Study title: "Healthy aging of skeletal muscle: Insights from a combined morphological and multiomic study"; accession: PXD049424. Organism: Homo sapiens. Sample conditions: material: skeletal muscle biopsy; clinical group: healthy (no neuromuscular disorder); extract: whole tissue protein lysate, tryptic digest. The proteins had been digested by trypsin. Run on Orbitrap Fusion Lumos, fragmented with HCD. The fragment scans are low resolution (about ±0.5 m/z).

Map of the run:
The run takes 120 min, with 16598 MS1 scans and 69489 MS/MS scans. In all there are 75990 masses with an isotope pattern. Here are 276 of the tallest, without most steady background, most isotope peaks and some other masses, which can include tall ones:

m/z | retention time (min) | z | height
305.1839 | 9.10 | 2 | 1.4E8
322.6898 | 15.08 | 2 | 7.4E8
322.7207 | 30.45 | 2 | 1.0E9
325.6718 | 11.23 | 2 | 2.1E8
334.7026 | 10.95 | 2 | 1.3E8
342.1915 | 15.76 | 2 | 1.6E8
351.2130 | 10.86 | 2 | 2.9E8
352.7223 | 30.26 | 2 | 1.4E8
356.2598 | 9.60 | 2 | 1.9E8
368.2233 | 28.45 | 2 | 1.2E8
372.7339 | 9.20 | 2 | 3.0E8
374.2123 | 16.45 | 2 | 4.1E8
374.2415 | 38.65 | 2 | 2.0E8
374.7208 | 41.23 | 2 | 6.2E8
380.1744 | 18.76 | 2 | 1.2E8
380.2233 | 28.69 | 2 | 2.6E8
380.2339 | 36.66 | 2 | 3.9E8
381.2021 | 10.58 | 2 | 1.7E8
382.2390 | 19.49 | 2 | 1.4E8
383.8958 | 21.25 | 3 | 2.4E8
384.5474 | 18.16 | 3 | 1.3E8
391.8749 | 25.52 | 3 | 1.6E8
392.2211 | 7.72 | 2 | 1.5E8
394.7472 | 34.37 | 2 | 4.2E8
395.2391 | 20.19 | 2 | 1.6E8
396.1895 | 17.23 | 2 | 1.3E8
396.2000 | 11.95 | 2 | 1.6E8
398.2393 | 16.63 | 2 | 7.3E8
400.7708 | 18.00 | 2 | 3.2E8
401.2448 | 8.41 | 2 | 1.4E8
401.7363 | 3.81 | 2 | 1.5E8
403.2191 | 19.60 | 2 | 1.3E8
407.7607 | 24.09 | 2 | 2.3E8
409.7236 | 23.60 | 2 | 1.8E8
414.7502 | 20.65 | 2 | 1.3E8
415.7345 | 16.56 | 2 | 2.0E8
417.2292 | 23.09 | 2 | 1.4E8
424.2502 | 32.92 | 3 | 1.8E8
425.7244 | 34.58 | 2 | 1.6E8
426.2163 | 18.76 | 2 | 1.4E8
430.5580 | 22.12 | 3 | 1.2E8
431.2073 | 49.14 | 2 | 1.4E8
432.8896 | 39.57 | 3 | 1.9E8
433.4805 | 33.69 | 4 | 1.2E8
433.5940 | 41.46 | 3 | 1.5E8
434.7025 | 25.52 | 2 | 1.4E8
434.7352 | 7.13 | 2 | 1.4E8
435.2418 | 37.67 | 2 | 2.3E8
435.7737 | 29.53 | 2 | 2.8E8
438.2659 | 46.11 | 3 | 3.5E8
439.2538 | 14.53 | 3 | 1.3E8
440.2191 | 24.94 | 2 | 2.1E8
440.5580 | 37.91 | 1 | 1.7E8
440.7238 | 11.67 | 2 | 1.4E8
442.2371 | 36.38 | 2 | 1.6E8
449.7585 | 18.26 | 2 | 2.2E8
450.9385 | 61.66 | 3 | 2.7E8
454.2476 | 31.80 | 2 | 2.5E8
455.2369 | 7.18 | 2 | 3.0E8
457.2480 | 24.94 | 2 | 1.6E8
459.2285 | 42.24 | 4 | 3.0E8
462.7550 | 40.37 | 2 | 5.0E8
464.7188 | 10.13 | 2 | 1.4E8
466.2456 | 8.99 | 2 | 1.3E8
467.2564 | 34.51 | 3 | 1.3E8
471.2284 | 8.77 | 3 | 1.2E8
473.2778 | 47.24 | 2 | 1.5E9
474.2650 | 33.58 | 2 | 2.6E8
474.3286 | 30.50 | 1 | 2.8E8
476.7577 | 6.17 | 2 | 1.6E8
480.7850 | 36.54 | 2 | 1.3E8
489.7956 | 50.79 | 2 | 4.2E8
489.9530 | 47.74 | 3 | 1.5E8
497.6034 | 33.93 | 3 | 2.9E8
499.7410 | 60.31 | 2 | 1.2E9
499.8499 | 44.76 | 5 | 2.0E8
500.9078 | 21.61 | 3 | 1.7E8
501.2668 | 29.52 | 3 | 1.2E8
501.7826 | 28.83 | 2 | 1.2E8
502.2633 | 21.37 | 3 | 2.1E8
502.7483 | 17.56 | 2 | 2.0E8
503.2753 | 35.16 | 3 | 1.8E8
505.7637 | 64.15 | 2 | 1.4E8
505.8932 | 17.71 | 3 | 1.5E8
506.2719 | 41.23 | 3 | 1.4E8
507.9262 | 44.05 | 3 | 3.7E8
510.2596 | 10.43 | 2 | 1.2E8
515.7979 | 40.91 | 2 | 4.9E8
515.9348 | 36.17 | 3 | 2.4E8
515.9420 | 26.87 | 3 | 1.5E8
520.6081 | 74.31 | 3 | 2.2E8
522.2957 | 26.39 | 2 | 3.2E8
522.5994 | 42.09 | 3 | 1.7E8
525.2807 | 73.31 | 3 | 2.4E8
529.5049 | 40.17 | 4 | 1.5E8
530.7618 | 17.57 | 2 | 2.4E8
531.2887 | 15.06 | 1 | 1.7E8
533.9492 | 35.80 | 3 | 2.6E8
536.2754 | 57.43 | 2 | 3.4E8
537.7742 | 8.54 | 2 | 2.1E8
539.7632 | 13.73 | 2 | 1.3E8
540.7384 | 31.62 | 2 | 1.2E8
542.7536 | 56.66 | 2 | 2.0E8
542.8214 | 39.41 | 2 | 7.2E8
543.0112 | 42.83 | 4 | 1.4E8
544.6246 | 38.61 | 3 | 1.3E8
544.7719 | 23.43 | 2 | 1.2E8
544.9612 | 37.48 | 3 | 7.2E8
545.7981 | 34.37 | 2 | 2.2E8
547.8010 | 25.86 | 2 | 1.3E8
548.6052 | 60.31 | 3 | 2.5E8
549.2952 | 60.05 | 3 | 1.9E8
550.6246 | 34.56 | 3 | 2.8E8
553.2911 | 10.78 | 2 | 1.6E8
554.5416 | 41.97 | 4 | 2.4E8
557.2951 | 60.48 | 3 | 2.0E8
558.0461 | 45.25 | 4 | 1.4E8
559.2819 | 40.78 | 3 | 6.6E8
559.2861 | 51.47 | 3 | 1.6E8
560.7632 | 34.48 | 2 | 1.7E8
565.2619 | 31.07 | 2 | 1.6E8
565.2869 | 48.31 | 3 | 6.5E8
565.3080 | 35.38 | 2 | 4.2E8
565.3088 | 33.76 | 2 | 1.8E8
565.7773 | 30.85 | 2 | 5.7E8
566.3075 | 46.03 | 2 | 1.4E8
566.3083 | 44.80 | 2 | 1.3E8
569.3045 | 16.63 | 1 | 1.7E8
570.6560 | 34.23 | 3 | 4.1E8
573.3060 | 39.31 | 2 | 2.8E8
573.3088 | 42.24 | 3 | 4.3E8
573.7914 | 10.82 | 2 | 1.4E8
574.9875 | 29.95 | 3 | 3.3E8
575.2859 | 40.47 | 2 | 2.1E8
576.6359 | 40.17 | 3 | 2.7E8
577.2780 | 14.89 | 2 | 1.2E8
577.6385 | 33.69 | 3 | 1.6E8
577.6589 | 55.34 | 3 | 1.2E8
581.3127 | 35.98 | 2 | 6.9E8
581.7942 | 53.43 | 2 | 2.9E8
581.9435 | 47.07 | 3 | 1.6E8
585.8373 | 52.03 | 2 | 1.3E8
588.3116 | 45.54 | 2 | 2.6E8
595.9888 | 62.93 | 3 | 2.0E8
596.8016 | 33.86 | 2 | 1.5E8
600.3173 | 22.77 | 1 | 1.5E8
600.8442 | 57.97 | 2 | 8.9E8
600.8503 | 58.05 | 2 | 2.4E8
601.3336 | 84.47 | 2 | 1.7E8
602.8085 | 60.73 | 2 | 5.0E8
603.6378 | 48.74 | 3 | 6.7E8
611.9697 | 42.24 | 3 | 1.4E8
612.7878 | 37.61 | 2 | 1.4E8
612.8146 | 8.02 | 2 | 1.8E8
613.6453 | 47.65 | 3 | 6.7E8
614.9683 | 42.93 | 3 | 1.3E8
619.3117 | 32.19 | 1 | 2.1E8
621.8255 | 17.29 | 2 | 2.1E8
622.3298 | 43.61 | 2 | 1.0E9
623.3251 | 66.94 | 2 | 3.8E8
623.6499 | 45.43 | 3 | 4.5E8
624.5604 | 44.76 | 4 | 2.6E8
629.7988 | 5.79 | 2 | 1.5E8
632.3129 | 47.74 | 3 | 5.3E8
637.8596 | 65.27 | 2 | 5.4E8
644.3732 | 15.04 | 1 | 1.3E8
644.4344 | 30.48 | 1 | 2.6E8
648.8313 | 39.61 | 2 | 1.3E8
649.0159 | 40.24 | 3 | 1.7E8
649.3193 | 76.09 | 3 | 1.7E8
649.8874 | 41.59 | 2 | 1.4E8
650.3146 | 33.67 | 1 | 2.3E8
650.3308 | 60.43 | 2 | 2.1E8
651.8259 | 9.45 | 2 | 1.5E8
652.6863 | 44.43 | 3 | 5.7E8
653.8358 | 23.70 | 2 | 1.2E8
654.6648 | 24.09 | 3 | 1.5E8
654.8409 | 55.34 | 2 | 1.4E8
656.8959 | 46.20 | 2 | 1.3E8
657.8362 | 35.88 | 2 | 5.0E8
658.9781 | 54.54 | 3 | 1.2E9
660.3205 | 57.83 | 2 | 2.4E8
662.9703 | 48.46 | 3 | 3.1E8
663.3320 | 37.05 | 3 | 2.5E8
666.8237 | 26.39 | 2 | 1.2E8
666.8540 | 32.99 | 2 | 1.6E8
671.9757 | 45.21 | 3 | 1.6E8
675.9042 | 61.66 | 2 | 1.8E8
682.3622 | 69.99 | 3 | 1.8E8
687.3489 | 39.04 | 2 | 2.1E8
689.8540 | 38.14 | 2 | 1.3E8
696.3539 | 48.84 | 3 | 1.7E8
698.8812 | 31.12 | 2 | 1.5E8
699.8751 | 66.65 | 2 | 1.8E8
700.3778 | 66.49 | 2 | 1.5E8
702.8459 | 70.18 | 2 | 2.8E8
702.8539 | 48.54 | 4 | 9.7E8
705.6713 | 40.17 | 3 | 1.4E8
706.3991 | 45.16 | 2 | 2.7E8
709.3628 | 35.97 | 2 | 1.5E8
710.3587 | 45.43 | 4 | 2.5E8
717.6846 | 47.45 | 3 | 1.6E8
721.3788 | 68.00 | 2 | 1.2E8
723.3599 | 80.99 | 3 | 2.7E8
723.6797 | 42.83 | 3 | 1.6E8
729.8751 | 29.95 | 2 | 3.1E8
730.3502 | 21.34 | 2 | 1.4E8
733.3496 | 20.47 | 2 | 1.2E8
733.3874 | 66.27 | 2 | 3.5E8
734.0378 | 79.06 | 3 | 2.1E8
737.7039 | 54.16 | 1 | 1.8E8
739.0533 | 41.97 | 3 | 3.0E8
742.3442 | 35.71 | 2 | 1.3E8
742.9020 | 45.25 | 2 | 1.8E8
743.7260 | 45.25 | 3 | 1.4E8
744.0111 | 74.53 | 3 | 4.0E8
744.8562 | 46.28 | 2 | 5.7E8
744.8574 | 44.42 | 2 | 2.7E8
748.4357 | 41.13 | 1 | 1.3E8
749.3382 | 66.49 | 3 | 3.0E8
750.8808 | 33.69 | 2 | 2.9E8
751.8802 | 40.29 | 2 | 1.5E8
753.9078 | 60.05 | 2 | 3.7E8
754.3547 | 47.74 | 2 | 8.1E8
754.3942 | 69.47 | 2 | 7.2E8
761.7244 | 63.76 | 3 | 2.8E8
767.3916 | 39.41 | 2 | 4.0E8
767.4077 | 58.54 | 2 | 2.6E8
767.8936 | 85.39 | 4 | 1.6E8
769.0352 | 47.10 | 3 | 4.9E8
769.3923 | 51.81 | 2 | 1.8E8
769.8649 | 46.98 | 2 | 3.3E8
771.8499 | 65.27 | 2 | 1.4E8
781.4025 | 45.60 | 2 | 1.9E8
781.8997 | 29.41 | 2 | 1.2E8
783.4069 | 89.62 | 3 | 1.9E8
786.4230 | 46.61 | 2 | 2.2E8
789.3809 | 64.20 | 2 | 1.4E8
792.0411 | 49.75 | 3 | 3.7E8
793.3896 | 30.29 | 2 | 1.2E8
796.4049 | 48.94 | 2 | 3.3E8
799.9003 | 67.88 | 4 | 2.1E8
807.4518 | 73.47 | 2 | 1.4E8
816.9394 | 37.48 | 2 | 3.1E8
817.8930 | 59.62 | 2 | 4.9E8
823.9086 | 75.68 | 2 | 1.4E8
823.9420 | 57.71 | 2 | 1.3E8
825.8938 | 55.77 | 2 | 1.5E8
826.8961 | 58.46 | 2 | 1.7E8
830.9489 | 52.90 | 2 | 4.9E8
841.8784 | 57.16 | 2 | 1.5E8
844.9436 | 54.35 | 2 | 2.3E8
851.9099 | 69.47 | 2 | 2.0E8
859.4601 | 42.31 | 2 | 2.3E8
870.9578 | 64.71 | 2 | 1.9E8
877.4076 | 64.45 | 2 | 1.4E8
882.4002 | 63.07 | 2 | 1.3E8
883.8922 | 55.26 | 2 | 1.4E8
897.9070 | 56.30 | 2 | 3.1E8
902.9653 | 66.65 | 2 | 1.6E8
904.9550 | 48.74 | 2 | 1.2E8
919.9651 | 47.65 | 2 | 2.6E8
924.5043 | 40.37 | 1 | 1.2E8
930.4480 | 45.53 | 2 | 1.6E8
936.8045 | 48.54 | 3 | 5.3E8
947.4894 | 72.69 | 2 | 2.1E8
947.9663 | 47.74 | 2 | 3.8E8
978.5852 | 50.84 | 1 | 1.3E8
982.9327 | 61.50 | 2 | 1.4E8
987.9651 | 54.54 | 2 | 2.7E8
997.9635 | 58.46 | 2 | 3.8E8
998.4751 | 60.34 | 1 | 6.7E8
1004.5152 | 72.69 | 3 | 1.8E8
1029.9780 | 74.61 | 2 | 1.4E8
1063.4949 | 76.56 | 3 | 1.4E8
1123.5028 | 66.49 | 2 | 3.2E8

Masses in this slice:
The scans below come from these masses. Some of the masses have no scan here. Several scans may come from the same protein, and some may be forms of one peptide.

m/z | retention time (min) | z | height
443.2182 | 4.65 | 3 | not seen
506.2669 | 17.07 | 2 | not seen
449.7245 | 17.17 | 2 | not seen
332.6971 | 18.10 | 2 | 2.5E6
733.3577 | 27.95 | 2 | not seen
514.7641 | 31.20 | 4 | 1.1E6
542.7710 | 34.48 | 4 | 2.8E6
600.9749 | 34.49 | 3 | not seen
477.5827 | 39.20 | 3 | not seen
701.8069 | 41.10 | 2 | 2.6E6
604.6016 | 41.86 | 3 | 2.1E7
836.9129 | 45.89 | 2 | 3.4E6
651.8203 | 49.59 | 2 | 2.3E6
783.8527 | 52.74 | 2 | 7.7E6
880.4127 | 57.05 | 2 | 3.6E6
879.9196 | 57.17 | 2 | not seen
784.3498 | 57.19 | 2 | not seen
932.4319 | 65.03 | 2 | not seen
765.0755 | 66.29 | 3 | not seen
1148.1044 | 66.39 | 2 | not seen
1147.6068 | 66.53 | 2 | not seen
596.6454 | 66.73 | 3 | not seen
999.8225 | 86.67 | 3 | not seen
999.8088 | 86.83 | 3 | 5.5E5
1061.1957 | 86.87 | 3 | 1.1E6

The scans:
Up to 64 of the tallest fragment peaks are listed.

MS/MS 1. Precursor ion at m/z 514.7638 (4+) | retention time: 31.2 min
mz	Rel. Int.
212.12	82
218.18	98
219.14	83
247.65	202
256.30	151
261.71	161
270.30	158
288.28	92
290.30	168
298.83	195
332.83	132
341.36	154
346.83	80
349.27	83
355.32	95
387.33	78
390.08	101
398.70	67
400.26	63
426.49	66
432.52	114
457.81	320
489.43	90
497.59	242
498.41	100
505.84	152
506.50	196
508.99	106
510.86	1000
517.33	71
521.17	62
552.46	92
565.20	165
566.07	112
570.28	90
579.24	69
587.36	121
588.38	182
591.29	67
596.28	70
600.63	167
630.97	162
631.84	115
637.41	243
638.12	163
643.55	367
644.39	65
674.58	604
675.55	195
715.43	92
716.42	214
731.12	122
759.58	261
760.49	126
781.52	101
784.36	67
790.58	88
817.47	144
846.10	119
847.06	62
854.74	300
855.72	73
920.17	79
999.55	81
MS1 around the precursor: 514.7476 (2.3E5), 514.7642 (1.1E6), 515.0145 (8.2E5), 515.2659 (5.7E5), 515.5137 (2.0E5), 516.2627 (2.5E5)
Best match: KEGSHGLSMLGRPDIEMAK - confident
Protein: Nebulin (NEB, P20929)
Peak assignments: 674.58 y12++, 643.55 y18+++, 854.74 b16++, 759.58 y14++, 298.83 b6++, 600.63 y17+++, 565.20 y10++, 630.97 y11++, 270.30 b5++, 731.12 y13++, 508.99 y9++, 218.18 y2, 355.32 b7++, 552.46 y15+++, 349.27 y3, 920.17 b17++, 596.28 b6, 579.24 b6-NH3, 591.29 y5, 398.70 b8++

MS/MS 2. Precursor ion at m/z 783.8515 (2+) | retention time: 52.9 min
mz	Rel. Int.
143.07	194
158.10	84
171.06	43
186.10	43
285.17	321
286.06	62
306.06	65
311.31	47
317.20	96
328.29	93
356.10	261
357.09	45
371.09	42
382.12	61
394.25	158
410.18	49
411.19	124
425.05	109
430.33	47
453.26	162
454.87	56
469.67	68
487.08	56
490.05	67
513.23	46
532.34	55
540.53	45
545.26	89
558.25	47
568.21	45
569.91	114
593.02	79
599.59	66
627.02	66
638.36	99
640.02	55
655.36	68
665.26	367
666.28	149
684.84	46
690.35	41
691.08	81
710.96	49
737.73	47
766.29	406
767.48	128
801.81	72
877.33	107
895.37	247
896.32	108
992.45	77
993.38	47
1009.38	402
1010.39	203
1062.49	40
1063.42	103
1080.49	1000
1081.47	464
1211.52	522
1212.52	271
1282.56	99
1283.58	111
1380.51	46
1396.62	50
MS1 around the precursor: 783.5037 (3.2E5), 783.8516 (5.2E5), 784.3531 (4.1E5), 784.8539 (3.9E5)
Best match: GLNAMANETPDFMR - fairly confident
Protein: Nebulin (NEB, P20929)
Peak assignments: 1080.49 y9, 1211.52 y10, 1081.47 y9 isotope, 766.29 y6, 1009.38 y8, 665.26 y5, 285.17 b3, 1212.52 y10 isotope, 356.10 b4, 895.37 y7, 1010.39 y8 isotope, 143.07 a2, 453.26 y3, 666.28 y5 isotope, 767.48 y6 isotope, 896.32 y7 isotope, 877.33 y7-H2O, 1063.42 y9-NH3, 1282.56 y11, 328.29 a4, 158.10 y1-NH3, 992.45 y8-NH3, 655.36 b7-NH3, 306.06 y2, 487.08 b5, 1396.62 y12, 558.25 b6, 993.38 y8-NH3 isotope, 568.21 y4, 357.09 b4 isotope, 171.06 b2, 1062.49 y9-H2O

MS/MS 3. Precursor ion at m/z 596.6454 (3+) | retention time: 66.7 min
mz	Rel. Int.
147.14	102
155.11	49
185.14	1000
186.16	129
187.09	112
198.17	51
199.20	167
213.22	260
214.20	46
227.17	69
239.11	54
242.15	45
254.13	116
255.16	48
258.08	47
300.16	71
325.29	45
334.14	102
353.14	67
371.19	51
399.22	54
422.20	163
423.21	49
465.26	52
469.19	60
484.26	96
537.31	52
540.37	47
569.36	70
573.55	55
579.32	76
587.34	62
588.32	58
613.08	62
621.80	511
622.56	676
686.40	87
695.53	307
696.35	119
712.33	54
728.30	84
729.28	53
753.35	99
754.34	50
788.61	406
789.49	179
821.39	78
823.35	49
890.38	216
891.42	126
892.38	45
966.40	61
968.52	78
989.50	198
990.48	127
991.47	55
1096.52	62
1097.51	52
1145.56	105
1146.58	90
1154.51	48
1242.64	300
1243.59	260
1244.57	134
Best match: VIGEFPGVVHCLDFQK - confident
Protein: Nebulin (NEB, P20929)
Peak assignments: 185.14 a2, 621.80 y11++, 788.61 y14++, 695.53 y12++, 1242.64 y11, 213.22 b2, 1243.59 y11 isotope, 890.38 y7, 989.50 y8, 422.20 y3, 990.48 y8 isotope, 891.42 y7 isotope, 1145.56 y10, 147.14 y1, 753.35 y6, 1146.58 y10 isotope, 686.40 y12-H2O++, 821.39 b15++, 573.55 y10++, 399.22 b4, 537.31 y4, 371.19 a4, 754.34 y6 isotope, 423.21 y3 isotope, 258.08 y2-NH3, 242.15 a3

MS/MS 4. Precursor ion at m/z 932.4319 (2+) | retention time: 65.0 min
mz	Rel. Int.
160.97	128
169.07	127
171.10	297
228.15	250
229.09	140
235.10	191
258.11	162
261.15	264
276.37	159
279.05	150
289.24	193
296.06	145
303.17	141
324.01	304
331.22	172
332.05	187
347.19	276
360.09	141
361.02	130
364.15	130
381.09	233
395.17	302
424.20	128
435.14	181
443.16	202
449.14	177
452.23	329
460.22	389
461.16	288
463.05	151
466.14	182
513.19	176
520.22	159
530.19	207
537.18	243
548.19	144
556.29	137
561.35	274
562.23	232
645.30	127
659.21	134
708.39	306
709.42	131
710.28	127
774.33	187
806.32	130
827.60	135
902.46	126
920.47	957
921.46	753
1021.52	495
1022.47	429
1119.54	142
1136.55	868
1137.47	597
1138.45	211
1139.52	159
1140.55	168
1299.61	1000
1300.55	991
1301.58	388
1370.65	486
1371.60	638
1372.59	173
Best match: IGC(+57.02)YAYDTPDFTLAEK - confident
Protein: Nebulin (NEB, P20929)
Peak assignments: 1299.61 y11, 1300.55 y11 isotope, 920.47 y8, 1136.55 y10, 1137.47 y10 isotope, 1021.52 y9, 1370.65 y12, 460.22 y4, 708.39 y6, 171.10 b2, 347.19 y3, 561.35 y5, 537.18 a5, 443.16 y4-NH3, 466.14 a4, 331.22 b3, 258.11 y2-H2O, 1119.54 y10-NH3, 303.17 a3, 709.42 y6 isotope, 806.32 y7-NH3, 902.46 y8-H2O

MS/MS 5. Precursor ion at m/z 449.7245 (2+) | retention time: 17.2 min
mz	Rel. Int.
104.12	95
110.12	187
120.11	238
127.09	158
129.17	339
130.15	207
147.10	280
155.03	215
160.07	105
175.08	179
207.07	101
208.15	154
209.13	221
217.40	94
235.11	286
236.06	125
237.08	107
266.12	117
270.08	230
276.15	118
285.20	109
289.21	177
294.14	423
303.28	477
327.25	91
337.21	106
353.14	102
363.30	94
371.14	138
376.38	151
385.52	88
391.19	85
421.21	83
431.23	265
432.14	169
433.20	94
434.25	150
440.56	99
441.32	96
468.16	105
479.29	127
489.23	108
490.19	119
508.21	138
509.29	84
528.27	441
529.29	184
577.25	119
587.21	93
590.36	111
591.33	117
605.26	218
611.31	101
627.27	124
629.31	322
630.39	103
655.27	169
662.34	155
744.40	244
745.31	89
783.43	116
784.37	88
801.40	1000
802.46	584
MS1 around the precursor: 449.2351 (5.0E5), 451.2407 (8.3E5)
Best match: PGDTPHFK - confident
Protein: Nebulin (NEB, P20929)
Peak assignments: 801.40 y7, 802.46 y7 isotope, 303.28 b6++, 528.27 y4, 294.14 y2, 129.17 y1-H2O, 629.31 y5, 147.10 y1, 431.23 y3, 744.40 y6, 120.11 F immonium, 270.08 b3, 605.26 b6, 155.03 b2, 110.12 H immonium, 529.29 y4 isotope, 127.09 a2, 371.14 b4, 276.15 y2-H2O, 468.16 b5, 630.39 y5 isotope, 353.14 b4-H2O, 611.31 y5-H2O, 587.21 b6-H2O, 745.31 y6 isotope

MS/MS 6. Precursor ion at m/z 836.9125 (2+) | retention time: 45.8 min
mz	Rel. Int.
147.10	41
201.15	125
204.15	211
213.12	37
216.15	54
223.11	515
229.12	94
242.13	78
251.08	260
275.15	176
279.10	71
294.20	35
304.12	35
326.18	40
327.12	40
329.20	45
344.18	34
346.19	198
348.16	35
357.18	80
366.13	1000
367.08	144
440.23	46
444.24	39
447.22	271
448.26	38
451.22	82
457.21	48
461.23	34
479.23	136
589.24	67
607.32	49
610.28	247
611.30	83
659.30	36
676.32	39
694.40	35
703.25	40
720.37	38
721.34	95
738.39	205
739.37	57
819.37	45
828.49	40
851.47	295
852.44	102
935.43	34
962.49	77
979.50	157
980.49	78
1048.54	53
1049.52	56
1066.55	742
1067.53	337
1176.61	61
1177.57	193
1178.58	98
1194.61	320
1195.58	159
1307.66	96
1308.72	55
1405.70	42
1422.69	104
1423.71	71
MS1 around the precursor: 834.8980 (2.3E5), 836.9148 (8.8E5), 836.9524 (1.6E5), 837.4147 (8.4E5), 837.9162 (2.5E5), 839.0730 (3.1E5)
Best match: SYDLQSQLQYTAAGK - confident
Protein: Nebulin (NEB, P20929)
Peak assignments: 366.13 b3, 1066.55 y10, 223.11 a2, 1067.53 y10 isotope, 1194.61 y11, 851.47 y8, 447.22 y5, 251.08 b2, 610.28 y6, 204.15 y2, 738.39 y7, 346.19 y4, 1177.57 y11-NH3, 275.15 y3, 1195.58 y11 isotope, 979.50 y9, 367.08 b3 isotope, 479.23 b4, 1422.69 y13, 852.44 y8 isotope, 1178.58 y11-NH3 isotope, 1307.66 y12, 721.34 y7-NH3, 611.30 y6 isotope, 451.22 a4, 980.49 y9 isotope, 962.49 y9-NH3, 1423.71 y13 isotope, 589.24 b5-H2O, 1176.61 y11-H2O, 739.37 y7 isotope, 1049.52 y10-NH3, 1308.72 y12 isotope, 1048.54 y10-H2O, 607.32 b5, 329.20 y4-NH3, 1405.70 y13-NH3, 147.10 y1, 676.32 b6-H2O, 720.37 y7-H2O, 448.26 y5 isotope, 694.40 b6, 348.16 b3-H2O, 461.23 b4-H2O, 935.43 b8

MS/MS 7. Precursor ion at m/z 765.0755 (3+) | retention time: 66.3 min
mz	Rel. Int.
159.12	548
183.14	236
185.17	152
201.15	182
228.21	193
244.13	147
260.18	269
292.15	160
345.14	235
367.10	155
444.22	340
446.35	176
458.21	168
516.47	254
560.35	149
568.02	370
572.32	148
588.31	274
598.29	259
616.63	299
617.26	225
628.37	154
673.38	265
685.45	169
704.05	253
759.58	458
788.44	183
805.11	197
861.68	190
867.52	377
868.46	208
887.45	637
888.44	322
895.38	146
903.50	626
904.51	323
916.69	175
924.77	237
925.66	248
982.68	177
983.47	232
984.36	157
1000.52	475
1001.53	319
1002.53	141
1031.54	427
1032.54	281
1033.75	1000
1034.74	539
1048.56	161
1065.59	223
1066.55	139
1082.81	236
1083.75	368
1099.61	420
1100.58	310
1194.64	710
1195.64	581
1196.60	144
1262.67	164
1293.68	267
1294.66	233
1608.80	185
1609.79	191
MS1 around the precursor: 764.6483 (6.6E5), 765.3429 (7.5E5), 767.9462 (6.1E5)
Best match: KVTDQISDIVYKDDLNWLK - confident
Protein: Nebulin (NEB, P20929)
Peak assignments: 1033.75 y17++, 1194.64 y9, 887.45 b8, 903.50 y7, 1195.64 y9 isotope, 159.12 W immonium, 1000.52 b9, 1031.54 y8, 1099.61 b10, 867.52 b15++, 444.22 b4, 904.51 y7 isotope, 888.44 b8 isotope, 1001.53 b9 isotope, 1100.58 b10 isotope, 1032.54 y8 isotope, 260.18 y2, 1293.68 y10, 673.38 y5, 598.29 y9++, 516.47 y8++, 704.05 y11++, 925.66 y15++, 924.77 b16++, 1294.66 y10 isotope, 983.47 y16++ or b9-NH3, 805.11 y13++, 228.21 b2, 1609.79 y13 isotope, 861.68 y14++, 1608.80 y13, 788.44 y6, 446.35 y3, 685.45 b6, 1262.67 b11, 560.35 y4, 572.32 b5

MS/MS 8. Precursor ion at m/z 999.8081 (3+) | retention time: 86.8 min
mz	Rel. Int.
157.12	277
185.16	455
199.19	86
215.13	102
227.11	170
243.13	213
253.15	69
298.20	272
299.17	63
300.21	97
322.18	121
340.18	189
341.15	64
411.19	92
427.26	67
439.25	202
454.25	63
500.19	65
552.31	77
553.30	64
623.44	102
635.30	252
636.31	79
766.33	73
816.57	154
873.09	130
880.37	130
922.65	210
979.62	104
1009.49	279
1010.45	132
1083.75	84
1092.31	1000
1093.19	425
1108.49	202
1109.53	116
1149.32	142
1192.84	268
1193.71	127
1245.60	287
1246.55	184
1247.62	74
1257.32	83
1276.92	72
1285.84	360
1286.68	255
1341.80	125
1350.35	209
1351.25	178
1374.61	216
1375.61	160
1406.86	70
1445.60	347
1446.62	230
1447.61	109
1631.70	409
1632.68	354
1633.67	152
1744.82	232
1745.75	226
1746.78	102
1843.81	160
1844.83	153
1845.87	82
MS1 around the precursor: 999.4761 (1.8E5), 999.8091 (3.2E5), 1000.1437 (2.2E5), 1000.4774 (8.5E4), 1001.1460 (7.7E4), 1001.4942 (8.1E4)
Best match: ALLEGESN(+0.98)PEIVIWAEHVENMPSEFR - tentative or ALLEGESNPEIVIWAEHVENMPSEFR picked at isotope +1 - doubtful
The extra dalton could be deamidation or an isotope peak.
Protein: Synemin (SYNM, O15061), if the peptide is right
Peak assignments for the leading candidate: 1092.31 y18++, 185.16 b2, 1631.70 y13, 1285.84 y22++, 1632.68 y13 isotope, 1445.60 y12, 1245.60 y10, 1009.49 y8, 157.12 a2 or y1-H2O, 298.20 b3, 635.30 y5, 1744.82 y14, 1446.62 y12 isotope, 1745.75 y14 isotope, 1374.61 y11, 922.65 y15++, 1108.49 y9, 1246.55 y10 isotope, 1843.81 y15, 1375.61 y11 isotope, 816.57 y13++, 1844.83 y15 isotope, 1010.45 y8 isotope, 873.09 y14++, 880.37 y7, 1341.80 y23-H2O++, 322.18 y2, 1109.53 y9 isotope, 623.44 y10++, 636.31 y5 isotope, 766.33 y6, 427.26 b4

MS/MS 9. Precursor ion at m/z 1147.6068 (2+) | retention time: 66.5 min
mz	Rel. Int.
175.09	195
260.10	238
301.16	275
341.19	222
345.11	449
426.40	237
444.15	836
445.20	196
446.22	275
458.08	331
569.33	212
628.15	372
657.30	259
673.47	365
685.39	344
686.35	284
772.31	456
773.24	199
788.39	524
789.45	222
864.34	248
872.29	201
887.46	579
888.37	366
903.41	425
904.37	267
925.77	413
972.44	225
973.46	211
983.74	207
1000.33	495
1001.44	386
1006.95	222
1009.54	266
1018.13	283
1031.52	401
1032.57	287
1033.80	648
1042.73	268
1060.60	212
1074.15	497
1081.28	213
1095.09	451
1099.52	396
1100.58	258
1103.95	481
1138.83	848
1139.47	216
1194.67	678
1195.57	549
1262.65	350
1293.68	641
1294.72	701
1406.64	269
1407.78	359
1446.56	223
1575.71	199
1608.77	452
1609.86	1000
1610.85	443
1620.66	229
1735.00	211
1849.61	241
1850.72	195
Best match: KVTDQISDIVYKDDLNWLK picked at isotope +1 - confident
Protein: Nebulin (NEB, P20929)
Peak assignments: 444.15 b4, 1194.67 y9, 1033.80 y17++, 1293.68 y10, 887.46 b8, 1195.57 y9 isotope, 788.39 y6, 1074.15 b18++ or y18-H2O++, 772.31 b7, 1608.77 y13, 903.41 y7, 925.77 y15++, 1031.52 y8, 1099.52 b10, 888.37 b8 isotope, 673.47 y5, 1262.65 b11, 685.39 b6, 1032.57 y8 isotope, 301.16 a3, 446.22 y3, 1406.64 y11, 904.37 y7 isotope, 657.30 a6, 1100.58 b10 isotope, 260.10 y2, 1620.66 b14, 789.45 y6 isotope, 773.24 b7 isotope, 445.20 b4 isotope

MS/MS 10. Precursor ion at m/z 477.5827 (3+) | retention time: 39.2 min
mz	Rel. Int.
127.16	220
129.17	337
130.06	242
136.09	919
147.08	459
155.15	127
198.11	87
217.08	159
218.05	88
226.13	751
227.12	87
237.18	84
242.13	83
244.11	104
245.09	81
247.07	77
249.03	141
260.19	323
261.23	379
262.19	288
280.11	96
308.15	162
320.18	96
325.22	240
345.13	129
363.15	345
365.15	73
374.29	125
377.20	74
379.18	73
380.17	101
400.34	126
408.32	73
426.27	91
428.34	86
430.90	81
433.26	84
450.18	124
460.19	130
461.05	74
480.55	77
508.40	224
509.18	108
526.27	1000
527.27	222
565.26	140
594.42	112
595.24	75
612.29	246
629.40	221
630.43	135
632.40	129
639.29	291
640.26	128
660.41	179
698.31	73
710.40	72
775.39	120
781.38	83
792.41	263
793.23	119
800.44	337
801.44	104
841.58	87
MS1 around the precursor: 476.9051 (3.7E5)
Best match: KLWSNYLYTDK - confident
Protein: Nebulin (NEB, P20929)
Peak assignments: 526.27 y4, 136.09 Y immonium, 147.08 y1, 363.15 y3, 129.17 y1-H2O, 639.29 y5, 262.19 y2, 792.41 b6, 527.27 y4 isotope, 629.40 b5, 640.26 y5 isotope, 400.34 a3, 793.23 b6 isotope, 244.11 y2-H2O, 320.18 y5++, 428.34 b3, 242.13 b2

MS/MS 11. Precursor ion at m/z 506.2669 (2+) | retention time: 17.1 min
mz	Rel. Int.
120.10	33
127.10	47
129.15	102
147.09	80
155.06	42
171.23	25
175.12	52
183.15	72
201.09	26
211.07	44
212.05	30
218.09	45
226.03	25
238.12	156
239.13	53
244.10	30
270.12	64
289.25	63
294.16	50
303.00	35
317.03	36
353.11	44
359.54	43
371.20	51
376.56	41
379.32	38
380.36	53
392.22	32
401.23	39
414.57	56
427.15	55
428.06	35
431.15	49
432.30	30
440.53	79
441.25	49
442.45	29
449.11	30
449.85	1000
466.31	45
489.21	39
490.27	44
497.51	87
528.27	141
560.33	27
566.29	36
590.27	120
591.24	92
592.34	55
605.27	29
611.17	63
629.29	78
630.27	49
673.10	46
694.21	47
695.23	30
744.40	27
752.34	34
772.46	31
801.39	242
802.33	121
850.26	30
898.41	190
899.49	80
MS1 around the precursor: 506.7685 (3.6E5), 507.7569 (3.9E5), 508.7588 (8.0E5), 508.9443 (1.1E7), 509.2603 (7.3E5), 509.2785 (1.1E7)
Relative to scan 5, the neutral mass is about 113.08 Da heavier. Shared peaks include that scan's y1, y2, y3, y4, y5, y6 and y7.
Best match: LPGDTPHFK - confident
Protein: Nebulin (NEB, P20929)
Peak assignments: 449.85 y8++, 801.39 y7, 898.41 y8, 528.27 y4, 802.33 y7 isotope, 129.15 y1-H2O, 497.51 precursor-H2O++, 147.09 y1, 899.49 y8 isotope, 629.29 y5, 183.15 a2, 294.16 y2, 431.15 y3, 466.31 b5-H2O, 211.07 b2, 120.10 F immonium, 744.40 y6

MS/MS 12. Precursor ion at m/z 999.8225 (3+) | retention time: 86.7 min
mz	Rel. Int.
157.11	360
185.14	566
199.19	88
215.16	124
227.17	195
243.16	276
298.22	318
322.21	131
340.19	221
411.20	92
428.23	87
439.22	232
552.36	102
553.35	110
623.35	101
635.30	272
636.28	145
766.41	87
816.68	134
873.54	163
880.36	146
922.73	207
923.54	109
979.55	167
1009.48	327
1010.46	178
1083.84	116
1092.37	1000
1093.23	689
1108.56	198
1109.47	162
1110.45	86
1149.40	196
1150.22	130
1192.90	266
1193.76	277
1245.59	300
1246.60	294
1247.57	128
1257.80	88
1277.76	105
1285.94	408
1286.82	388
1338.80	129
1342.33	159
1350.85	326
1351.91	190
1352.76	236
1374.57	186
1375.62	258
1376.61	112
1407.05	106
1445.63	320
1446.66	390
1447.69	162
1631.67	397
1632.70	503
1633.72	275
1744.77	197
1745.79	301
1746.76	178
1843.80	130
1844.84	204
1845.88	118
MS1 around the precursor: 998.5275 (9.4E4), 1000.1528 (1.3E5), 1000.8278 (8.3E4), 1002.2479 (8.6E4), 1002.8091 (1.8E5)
Best match: no peptide assigned

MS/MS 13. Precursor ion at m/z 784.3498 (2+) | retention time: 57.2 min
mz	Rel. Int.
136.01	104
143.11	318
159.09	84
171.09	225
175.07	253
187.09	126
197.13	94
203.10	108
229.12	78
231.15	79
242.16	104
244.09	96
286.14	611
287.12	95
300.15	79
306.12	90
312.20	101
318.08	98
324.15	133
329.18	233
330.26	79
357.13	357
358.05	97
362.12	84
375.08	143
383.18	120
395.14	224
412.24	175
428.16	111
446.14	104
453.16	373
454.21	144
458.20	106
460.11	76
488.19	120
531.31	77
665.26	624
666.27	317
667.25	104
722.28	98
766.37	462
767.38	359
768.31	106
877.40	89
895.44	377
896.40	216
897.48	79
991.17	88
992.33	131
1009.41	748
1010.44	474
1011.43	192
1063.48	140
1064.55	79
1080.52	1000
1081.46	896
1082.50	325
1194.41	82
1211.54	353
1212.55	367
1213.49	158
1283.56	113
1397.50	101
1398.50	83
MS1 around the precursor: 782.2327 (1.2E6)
Against scan 2, this peptide measures about 1.00 Da heavier. The peaks in common include that scan's y2, y3, y5, y6, y7, y8, y9 and y10.
Best match: GLN(+0.98)AMANETPDFMR - confident
Protein: Nebulin (NEB, P20929)
Peak assignments: 1080.52 y9, 1009.41 y8, 665.26 y5, 286.14 b3, 1010.44 y8 isotope, 766.37 y6, 895.44 y7, 453.16 y3, 357.13 b4, 1211.54 y10, 143.11 a2, 666.27 y5 isotope, 175.07 y1, 329.18 a4, 171.09 b2, 896.40 y7 isotope, 454.21 y3 isotope, 1063.48 y9-NH3, 992.33 y8-NH3, 488.19 b5, 1397.50 y12, 358.05 b4 isotope, 306.12 y2, 877.40 y7-H2O, 1398.50 y12 isotope, 1194.41 y10-NH3, 1064.55 y9-NH3 isotope, 531.31 a6, 460.11 a5

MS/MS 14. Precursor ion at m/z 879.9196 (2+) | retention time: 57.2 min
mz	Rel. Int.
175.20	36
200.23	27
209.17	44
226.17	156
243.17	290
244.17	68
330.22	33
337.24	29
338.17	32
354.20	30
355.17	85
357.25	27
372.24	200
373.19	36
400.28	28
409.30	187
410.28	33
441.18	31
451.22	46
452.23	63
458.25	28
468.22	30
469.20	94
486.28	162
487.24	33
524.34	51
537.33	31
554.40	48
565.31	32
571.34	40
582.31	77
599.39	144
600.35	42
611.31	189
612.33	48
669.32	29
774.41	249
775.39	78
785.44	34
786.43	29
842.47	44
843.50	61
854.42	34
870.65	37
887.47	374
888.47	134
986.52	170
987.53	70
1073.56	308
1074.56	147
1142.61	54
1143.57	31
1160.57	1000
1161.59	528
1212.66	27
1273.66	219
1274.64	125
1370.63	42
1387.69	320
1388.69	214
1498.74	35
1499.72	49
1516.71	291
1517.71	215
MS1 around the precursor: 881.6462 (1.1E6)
Best match: NQENISSVLYSDSFR - confident
Protein: Nebulin (NEB, P20929)
Peak assignments: 1160.57 y10, 1161.59 y10 isotope, 887.47 y7, 1387.69 y12, 1073.56 y9, 1516.71 y13, 243.17 b2, 774.41 y6, 1273.66 y11, 1517.71 y13 isotope, 1388.69 y12 isotope, 372.24 b3, 611.31 y5, 409.30 y3, 986.52 y8, 486.28 b4, 226.17 b2-NH3, 1074.56 y9 isotope, 599.39 b5, 888.47 y7 isotope, 1274.64 y11 isotope, 469.20 b4-NH3, 355.17 b3-NH3, 775.39 y6 isotope, 582.31 b5-NH3, 987.53 y8 isotope, 1142.61 y10-H2O, 524.34 y4, 1499.72 y13-NH3, 612.33 y5 isotope, 600.35 b5 isotope, 1370.63 y12-NH3, 571.34 a5, 373.19 b3 isotope, 175.20 y1, 1498.74 y13-H2O, 854.42 b8-H2O, 410.28 y3 isotope, 487.24 b4 isotope, 537.33 y9++, 354.20 b3-H2O, 468.22 b4-H2O, 669.32 b6-NH3, 458.25 a4

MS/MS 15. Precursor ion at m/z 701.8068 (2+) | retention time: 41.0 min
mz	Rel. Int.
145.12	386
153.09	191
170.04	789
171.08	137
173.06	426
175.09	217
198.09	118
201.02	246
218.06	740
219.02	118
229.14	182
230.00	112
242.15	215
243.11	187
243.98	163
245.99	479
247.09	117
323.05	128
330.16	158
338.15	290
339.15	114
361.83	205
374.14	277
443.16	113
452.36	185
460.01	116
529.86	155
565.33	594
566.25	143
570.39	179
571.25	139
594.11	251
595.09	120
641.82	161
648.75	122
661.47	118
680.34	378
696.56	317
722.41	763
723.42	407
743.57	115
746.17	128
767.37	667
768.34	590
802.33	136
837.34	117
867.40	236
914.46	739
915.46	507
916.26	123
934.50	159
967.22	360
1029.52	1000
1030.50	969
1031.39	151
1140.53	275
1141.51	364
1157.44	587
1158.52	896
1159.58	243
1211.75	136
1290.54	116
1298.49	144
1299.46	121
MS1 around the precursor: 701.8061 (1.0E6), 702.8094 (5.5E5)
Best match: NMQDFSDINYR - confident
Protein: Nebulin (NEB, P20929)
Peak assignments: 1029.52 y8, 218.06 a2, 914.46 y7, 767.37 y6, 565.33 y4, 1157.44 y9, 915.46 y7 isotope, 245.99 b2, 680.34 y5, 338.15 y2, 374.14 b3, 1140.53 y9-NH3, 175.09 y1, 452.36 y3, 229.14 b2-NH3, 570.39 y9-H2O++, 566.25 y4 isotope

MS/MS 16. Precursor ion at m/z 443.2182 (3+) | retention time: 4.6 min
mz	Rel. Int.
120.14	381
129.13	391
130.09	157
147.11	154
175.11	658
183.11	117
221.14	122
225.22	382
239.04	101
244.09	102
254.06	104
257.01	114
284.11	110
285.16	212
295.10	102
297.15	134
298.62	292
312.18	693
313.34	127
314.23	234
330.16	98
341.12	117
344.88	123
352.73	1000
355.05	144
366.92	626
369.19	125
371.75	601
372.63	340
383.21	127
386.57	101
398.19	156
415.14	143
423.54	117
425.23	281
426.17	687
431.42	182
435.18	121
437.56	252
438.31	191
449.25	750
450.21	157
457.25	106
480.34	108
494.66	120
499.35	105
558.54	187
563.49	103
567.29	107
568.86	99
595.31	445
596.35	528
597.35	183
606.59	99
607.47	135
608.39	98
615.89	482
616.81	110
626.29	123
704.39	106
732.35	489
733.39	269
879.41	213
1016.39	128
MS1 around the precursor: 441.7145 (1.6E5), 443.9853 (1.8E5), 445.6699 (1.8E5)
Best match: PDRPEHFHHR - confident
Protein: Nebulin (NEB, P20929)
Peak assignments: 449.25 y3, 312.18 y2, 175.11 y1, 366.92 b6++, 596.35 y4, 732.35 b6, 615.89 y9++, 595.31 b5, 225.22 y3++, 120.14 F immonium, 298.62 b5++ or y4++, 437.56 precursor-H2O+++, 879.41 b7, 438.31 a4, 558.54 y8++, 597.35 y4 isotope, 450.21 y3 isotope, 1016.39 b8, 369.19 b3, 341.12 a3, 480.34 y7++

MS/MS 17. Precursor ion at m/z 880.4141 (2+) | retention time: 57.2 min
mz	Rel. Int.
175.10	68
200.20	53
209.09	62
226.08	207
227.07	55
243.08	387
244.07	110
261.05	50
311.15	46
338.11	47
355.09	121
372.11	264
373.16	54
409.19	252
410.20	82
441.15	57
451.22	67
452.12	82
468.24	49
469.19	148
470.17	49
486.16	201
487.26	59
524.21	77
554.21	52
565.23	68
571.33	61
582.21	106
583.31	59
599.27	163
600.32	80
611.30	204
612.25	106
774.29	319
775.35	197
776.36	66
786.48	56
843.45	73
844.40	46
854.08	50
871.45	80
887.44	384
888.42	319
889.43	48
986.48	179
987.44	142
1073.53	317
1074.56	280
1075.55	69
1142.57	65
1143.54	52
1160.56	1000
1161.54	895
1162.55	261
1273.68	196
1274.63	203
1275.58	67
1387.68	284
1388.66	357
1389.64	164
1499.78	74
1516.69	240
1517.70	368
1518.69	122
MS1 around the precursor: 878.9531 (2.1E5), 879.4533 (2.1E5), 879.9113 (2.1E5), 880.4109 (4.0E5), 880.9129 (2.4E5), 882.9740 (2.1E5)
Compared with scan 14, the neutral mass is about 0.99 Da heavier. Recurring here: that scan's y1, y3, y4, y5, y7, y9, y10 and y11.
Best match: NQEN(+0.98)ISSVLYSDSFR - tentative or NQENISSVLYSDSFR picked at isotope +1 - doubtful
The extra dalton could be deamidation or an isotope peak.
Protein: Nebulin (NEB, P20929)
Peak assignments for the leading candidate: 1160.56 y10, 1161.54 y10 isotope, 243.08 b2, 887.44 y7, 1517.70 y13, 1388.66 y12, 774.29 y6 or b7, 1073.53 y9, 372.11 b3, 409.19 y3, 226.08 b2-NH3, 611.30 y5, 1273.68 y11, 986.48 y8 or b9, 1389.64 y12 isotope, 469.19 b4-H2O, 1518.69 y13 isotope, 355.09 b3-NH3, 612.25 y5 isotope, 582.21 b5-H2O, 410.20 y3 isotope, 871.45 precursor-H2O++, 524.21 y4, 1499.78 y13-H2O, 175.10 y1, 1142.57 y10-H2O, 373.16 b3 isotope

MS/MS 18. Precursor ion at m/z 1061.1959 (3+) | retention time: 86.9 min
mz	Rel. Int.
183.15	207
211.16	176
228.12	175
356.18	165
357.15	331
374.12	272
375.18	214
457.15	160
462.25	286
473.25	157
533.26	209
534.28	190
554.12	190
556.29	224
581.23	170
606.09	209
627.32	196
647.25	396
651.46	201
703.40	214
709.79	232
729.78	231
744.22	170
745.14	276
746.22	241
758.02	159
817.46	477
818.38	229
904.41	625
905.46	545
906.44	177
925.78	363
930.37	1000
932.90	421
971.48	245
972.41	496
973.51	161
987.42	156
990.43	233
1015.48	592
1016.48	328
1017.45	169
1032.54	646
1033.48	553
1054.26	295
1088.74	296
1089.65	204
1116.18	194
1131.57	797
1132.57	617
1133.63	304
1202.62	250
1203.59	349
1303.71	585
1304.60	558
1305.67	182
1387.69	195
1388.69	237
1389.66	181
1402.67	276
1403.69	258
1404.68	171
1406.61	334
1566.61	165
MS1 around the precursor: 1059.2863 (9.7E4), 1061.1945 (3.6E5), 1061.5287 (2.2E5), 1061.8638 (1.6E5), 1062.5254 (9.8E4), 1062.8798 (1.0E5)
Best match: ENLQNYN(+0.98)LVTDTPLYVTAVQSGINASEVK - tentative or ENLQ(+0.98)NYNLVTDTPLYVTAVQSGINASEVK - doubtful or EN(+0.98)LQNYNLVTDTPLYVTAVQSGINASEVK - doubtful or ENLQN(+0.98)YNLVTDTPLYVTAVQSGINASEVK - doubtful
Positional isomers that this scan does not fully resolve.
Protein: Nebulin (NEB, P20929)
Peak assignments for the leading candidate: 1131.57 y11, 1032.54 y10, 904.41 y9, 1132.57 y11 isotope, 1015.48 y10-NH3, 1303.71 y13, 1304.60 y13 isotope, 972.41 b8-H2O, 817.46 y8, 647.25 y6, 1406.61 b12, 357.15 b3, 1016.48 y10-NH3 isotope, 462.25 y4, 1402.67 y14, 1403.69 y14 isotope, 1202.62 y12, 1388.69 b12-H2O, 990.43 b8, 818.38 y8 isotope, 375.18 y3, 533.26 y5, 1389.66 b12-H2O isotope, 228.12 y2-H2O, 581.23 b5-H2O, 744.22 b6-H2O, 973.51 b8-H2O isotope

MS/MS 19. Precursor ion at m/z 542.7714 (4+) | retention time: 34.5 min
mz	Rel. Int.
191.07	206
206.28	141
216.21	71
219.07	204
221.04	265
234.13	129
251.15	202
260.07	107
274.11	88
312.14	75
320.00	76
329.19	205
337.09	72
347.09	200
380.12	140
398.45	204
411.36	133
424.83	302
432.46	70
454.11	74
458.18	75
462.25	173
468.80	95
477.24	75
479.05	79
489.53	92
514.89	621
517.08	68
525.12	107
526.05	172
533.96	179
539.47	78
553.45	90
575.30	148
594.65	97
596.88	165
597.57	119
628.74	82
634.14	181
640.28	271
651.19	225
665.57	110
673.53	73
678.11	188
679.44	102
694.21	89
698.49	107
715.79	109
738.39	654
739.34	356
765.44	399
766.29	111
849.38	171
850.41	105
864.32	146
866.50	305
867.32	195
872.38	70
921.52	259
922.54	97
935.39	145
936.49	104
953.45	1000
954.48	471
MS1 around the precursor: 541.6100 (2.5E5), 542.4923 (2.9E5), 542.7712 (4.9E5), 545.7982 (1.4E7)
Best match: LHEWIC(+57.02)HPDLQVNDHVR - fairly confident
Protein: Nebulin (NEB, P20929)
Peak assignments: 739.34 y6, 640.28 y5, 651.19 b10++, 251.15 b2, 849.38 y7-H2O, 596.88 y10++, 206.28 y3++, 380.12 b3, 665.57 y11++ or b16+++, 715.79 b11++, 679.44 b5, 594.65 b9++, 274.11 y2, 539.47 y9-H2O++, 477.24 b11+++

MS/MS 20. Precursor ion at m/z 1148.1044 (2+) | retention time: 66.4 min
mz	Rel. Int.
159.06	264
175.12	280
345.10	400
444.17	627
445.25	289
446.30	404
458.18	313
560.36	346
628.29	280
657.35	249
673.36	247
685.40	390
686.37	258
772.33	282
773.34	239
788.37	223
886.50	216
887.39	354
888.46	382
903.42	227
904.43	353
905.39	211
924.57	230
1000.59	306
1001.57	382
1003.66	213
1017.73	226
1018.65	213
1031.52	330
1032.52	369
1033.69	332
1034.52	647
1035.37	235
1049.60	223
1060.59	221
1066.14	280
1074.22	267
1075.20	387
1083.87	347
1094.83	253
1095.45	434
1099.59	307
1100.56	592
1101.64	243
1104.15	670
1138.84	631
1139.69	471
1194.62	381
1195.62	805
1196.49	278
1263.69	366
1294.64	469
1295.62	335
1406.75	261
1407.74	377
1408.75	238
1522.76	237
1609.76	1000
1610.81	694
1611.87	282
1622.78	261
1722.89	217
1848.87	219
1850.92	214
Best match: KVTDQ(+0.98)ISDIVYKDDLNWLK picked at isotope +1 - tentative or KVTDQISDIVYKDDLN(+0.98)WLK picked at isotope +1 - doubtful or KVTDQISDIVYKDDLNWLK picked at isotope +2 - doubtful
The extra dalton could be deamidation or an isotope peak.
Protein: Nebulin (NEB, P20929)
Peak assignments for the leading candidate: 1138.84 precursor-H2O++, 444.17 b4, 1100.56 b10, 446.30 y3, 888.46 b8, 1001.57 b9, 1194.62 y9, 1263.69 b11, 1083.87 y18++, 560.36 y4, 1031.52 y8, 159.06 W immonium, 1406.75 y11, 686.37 b6, 673.36 y5, 1101.64 b10 isotope, 903.42 y7, 788.37 y6, 1848.87 b16, 886.50 y7-NH3, 1850.92 y15

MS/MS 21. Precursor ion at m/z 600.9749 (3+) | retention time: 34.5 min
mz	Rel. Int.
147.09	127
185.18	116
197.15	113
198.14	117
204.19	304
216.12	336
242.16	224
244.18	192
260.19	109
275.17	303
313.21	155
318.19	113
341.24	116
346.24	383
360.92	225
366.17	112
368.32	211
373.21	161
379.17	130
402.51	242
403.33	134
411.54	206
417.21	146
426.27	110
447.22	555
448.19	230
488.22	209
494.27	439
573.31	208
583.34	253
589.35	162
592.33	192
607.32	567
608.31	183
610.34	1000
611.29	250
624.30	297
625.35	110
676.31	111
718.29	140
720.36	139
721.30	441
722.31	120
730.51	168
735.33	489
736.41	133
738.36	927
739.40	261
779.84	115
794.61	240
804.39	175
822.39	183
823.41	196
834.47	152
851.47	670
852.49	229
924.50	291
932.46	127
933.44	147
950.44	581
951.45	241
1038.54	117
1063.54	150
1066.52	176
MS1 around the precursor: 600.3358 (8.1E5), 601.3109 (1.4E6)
Compared with scan 6, this peptide measures about 128.09 Da heavier. The peaks in common include that scan's y2, y3, y4, y5, y6, y7, y8 and y10. Moved by the same mass: scan 6's b2 to 379.17 (b3 here), b3 to 494.27 (b4 here), b4 to 607.32 (b5 here), b5 to 735.33 (b6 here), b6 to 822.39 (b7 here).
Best match: KSYDLQSQLQYTAAGK - confident
Protein: Nebulin (NEB, P20929)
Peak assignments: 610.34 y6, 738.36 y7, 851.47 y8, 950.44 b8, 607.32 b5, 447.22 y5, 735.33 b6, 494.27 b4, 346.24 y4, 216.12 b2, 204.19 y2, 275.17 y3, 739.40 y7 isotope, 611.29 y6 isotope, 951.45 b8 isotope, 448.19 y5 isotope, 852.49 y8 isotope, 368.32 b6++, 592.33 y6-H2O, 608.31 b5 isotope, 822.39 b7, 1066.52 y10, 804.39 b7-H2O, 834.47 y8-NH3, 1063.54 b9, 720.36 y7-H2O, 736.41 b6 isotope, 379.17 b3, 932.46 b8-H2O, 147.09 y1, 198.14 b2-H2O, 426.27 y8++

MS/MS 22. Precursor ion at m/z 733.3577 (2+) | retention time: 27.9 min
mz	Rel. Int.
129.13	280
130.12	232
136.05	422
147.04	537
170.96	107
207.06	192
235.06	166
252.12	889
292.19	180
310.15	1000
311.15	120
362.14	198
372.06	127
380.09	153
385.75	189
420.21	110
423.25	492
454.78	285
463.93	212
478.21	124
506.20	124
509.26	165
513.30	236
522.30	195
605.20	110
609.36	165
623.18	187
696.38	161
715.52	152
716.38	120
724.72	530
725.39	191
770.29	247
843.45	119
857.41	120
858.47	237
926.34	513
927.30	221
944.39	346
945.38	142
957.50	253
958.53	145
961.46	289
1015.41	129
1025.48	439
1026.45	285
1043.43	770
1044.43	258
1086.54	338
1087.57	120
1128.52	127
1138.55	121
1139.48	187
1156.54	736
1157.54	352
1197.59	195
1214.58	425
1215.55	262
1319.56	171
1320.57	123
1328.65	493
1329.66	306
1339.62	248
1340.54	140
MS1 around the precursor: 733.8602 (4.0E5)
Best match: HNQENFSSVLYK - confident
Protein: Nebulin (NEB, P20929)
Peak assignments: 310.15 y2, 252.12 b2, 1043.43 b9, 1156.54 b10, 147.04 y1, 724.72 precursor-H2O++, 926.34 b8-H2O, 1328.65 y11, 423.25 y3, 1025.48 b9-H2O, 1214.58 y10, 136.05 Y immonium, 1157.54 b10 isotope, 944.39 b8, 1086.54 y9, 1329.66 y11 isotope, 129.13 y1-H2O, 1215.55 y10 isotope, 1044.43 b9 isotope, 957.50 y8, 770.29 b6, 362.14 b3-H2O, 1197.59 y10-NH3, 522.30 y4, 385.75 b6++, 1139.48 b10-NH3, 623.18 b5, 292.19 y2-H2O, 1319.56 b11, 235.06 b2-NH3, 509.26 b4, 609.36 y5, 696.38 y6, 380.09 b3, 958.53 y8 isotope, 945.38 b8 isotope, 1015.41 a9, 1128.52 a10, 1320.57 b11 isotope, 1138.55 b10-H2O, 857.41 b7, 1087.57 y9 isotope, 843.45 y7, 605.20 b5-H2O

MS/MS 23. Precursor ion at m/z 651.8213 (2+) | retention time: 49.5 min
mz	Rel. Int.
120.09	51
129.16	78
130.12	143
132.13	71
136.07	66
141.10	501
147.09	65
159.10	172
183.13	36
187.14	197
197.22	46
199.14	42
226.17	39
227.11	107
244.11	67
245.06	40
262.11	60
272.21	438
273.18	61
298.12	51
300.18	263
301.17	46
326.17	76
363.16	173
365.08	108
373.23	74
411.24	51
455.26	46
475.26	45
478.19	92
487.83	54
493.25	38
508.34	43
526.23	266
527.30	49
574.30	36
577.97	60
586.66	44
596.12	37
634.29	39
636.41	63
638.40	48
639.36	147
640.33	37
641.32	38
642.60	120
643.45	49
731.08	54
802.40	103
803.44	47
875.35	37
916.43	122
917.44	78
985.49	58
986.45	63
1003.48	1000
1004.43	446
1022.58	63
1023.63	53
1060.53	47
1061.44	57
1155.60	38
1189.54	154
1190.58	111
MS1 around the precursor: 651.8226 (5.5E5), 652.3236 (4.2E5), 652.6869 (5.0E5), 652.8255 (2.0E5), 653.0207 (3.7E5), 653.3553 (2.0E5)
Compared with scan 10, this peptide measures about 128.10 Da lighter. Recurring here: scan 10's y1, y2, y3, y4 and y5. Shifted by that mass: scan 10's b3 to 300.18 (b2 here).
Best match: LWSNYLYTDK - confident
Protein: Nebulin (NEB, P20929)
Peak assignments: 1003.48 y8, 1004.43 y8 isotope, 272.21 a2, 526.23 y4, 300.18 b2, 363.16 y3, 159.10 W immonium, 1189.54 y9, 639.36 y5, 130.12 y1-NH3, 916.43 y7, 642.60 precursor-H2O++, 1190.58 y9 isotope, 802.40 y6, 129.16 y1-H2O, 917.44 y7 isotope, 244.11 y2-H2O, 136.07 Y immonium, 147.09 y1, 986.45 y8-NH3, 262.11 y2, 985.49 y8-H2O, 527.30 y4 isotope, 803.44 y6 isotope, 640.33 y5 isotope

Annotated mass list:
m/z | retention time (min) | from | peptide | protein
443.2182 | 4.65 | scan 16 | PDRPEHFHHR | NEB
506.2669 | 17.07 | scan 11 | LPGDTPHFK | NEB
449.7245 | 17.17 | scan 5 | PGDTPHFK | NEB
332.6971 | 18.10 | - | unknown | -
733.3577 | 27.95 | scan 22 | HNQENFSSVLYK | NEB
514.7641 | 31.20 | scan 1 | KEGSHGLSMLGRPDIEMAK | NEB
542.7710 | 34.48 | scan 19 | LHEWIC(+57.02)HPDLQVNDHVR | NEB
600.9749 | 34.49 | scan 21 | KSYDLQSQLQYTAAGK | NEB
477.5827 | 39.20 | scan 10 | KLWSNYLYTDK | NEB
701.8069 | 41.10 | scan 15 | NMQDFSDINYR | NEB
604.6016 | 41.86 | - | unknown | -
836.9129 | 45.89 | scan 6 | SYDLQSQLQYTAAGK | NEB
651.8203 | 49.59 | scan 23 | LWSNYLYTDK | NEB
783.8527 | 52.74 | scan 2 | GLNAMANETPDFMR | NEB
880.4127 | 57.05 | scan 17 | NQEN(+0.98)ISSVLYSDSFR (uncertain) | NEB
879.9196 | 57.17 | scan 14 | NQENISSVLYSDSFR | NEB
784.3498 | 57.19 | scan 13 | GLN(+0.98)AMANETPDFMR | NEB
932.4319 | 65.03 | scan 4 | IGC(+57.02)YAYDTPDFTLAEK | NEB
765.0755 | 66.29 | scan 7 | KVTDQISDIVYKDDLNWLK | NEB
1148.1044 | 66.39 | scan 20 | KVTDQ(+0.98)ISDIVYKDDLNWLK picked at isotope +1 (uncertain) | NEB
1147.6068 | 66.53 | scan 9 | KVTDQISDIVYKDDLNWLK picked at isotope +1 | NEB
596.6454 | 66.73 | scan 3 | VIGEFPGVVHCLDFQK | NEB
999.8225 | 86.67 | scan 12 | unknown | -
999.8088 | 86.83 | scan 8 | ALLEGESN(+0.98)PEIVIWAEHVENMPSEFR (only a guess) | SYNM, if the peptide is right
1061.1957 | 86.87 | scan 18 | ENLQNYN(+0.98)LVTDTPLYVTAVQSGINASEVK (site uncertain) | NEB

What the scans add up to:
- Scans 1, 2, 3, 4, 5, 6, 7, 9, 10, 11, 13, 14, 15, 16, 17, 18, 19, 20, 21, 22 and 23: 17 peptides of Nebulin (NEB, P20929). These scans cover residues 6212-6227, 6325-6369, 6518-6553, 6664-6672, 6820-6830, 7017-7026, 7047-7062, 7467-7485, 7724-7737, 8031-8042, 8249-8263 and 8320-8330 of its 8525 residues.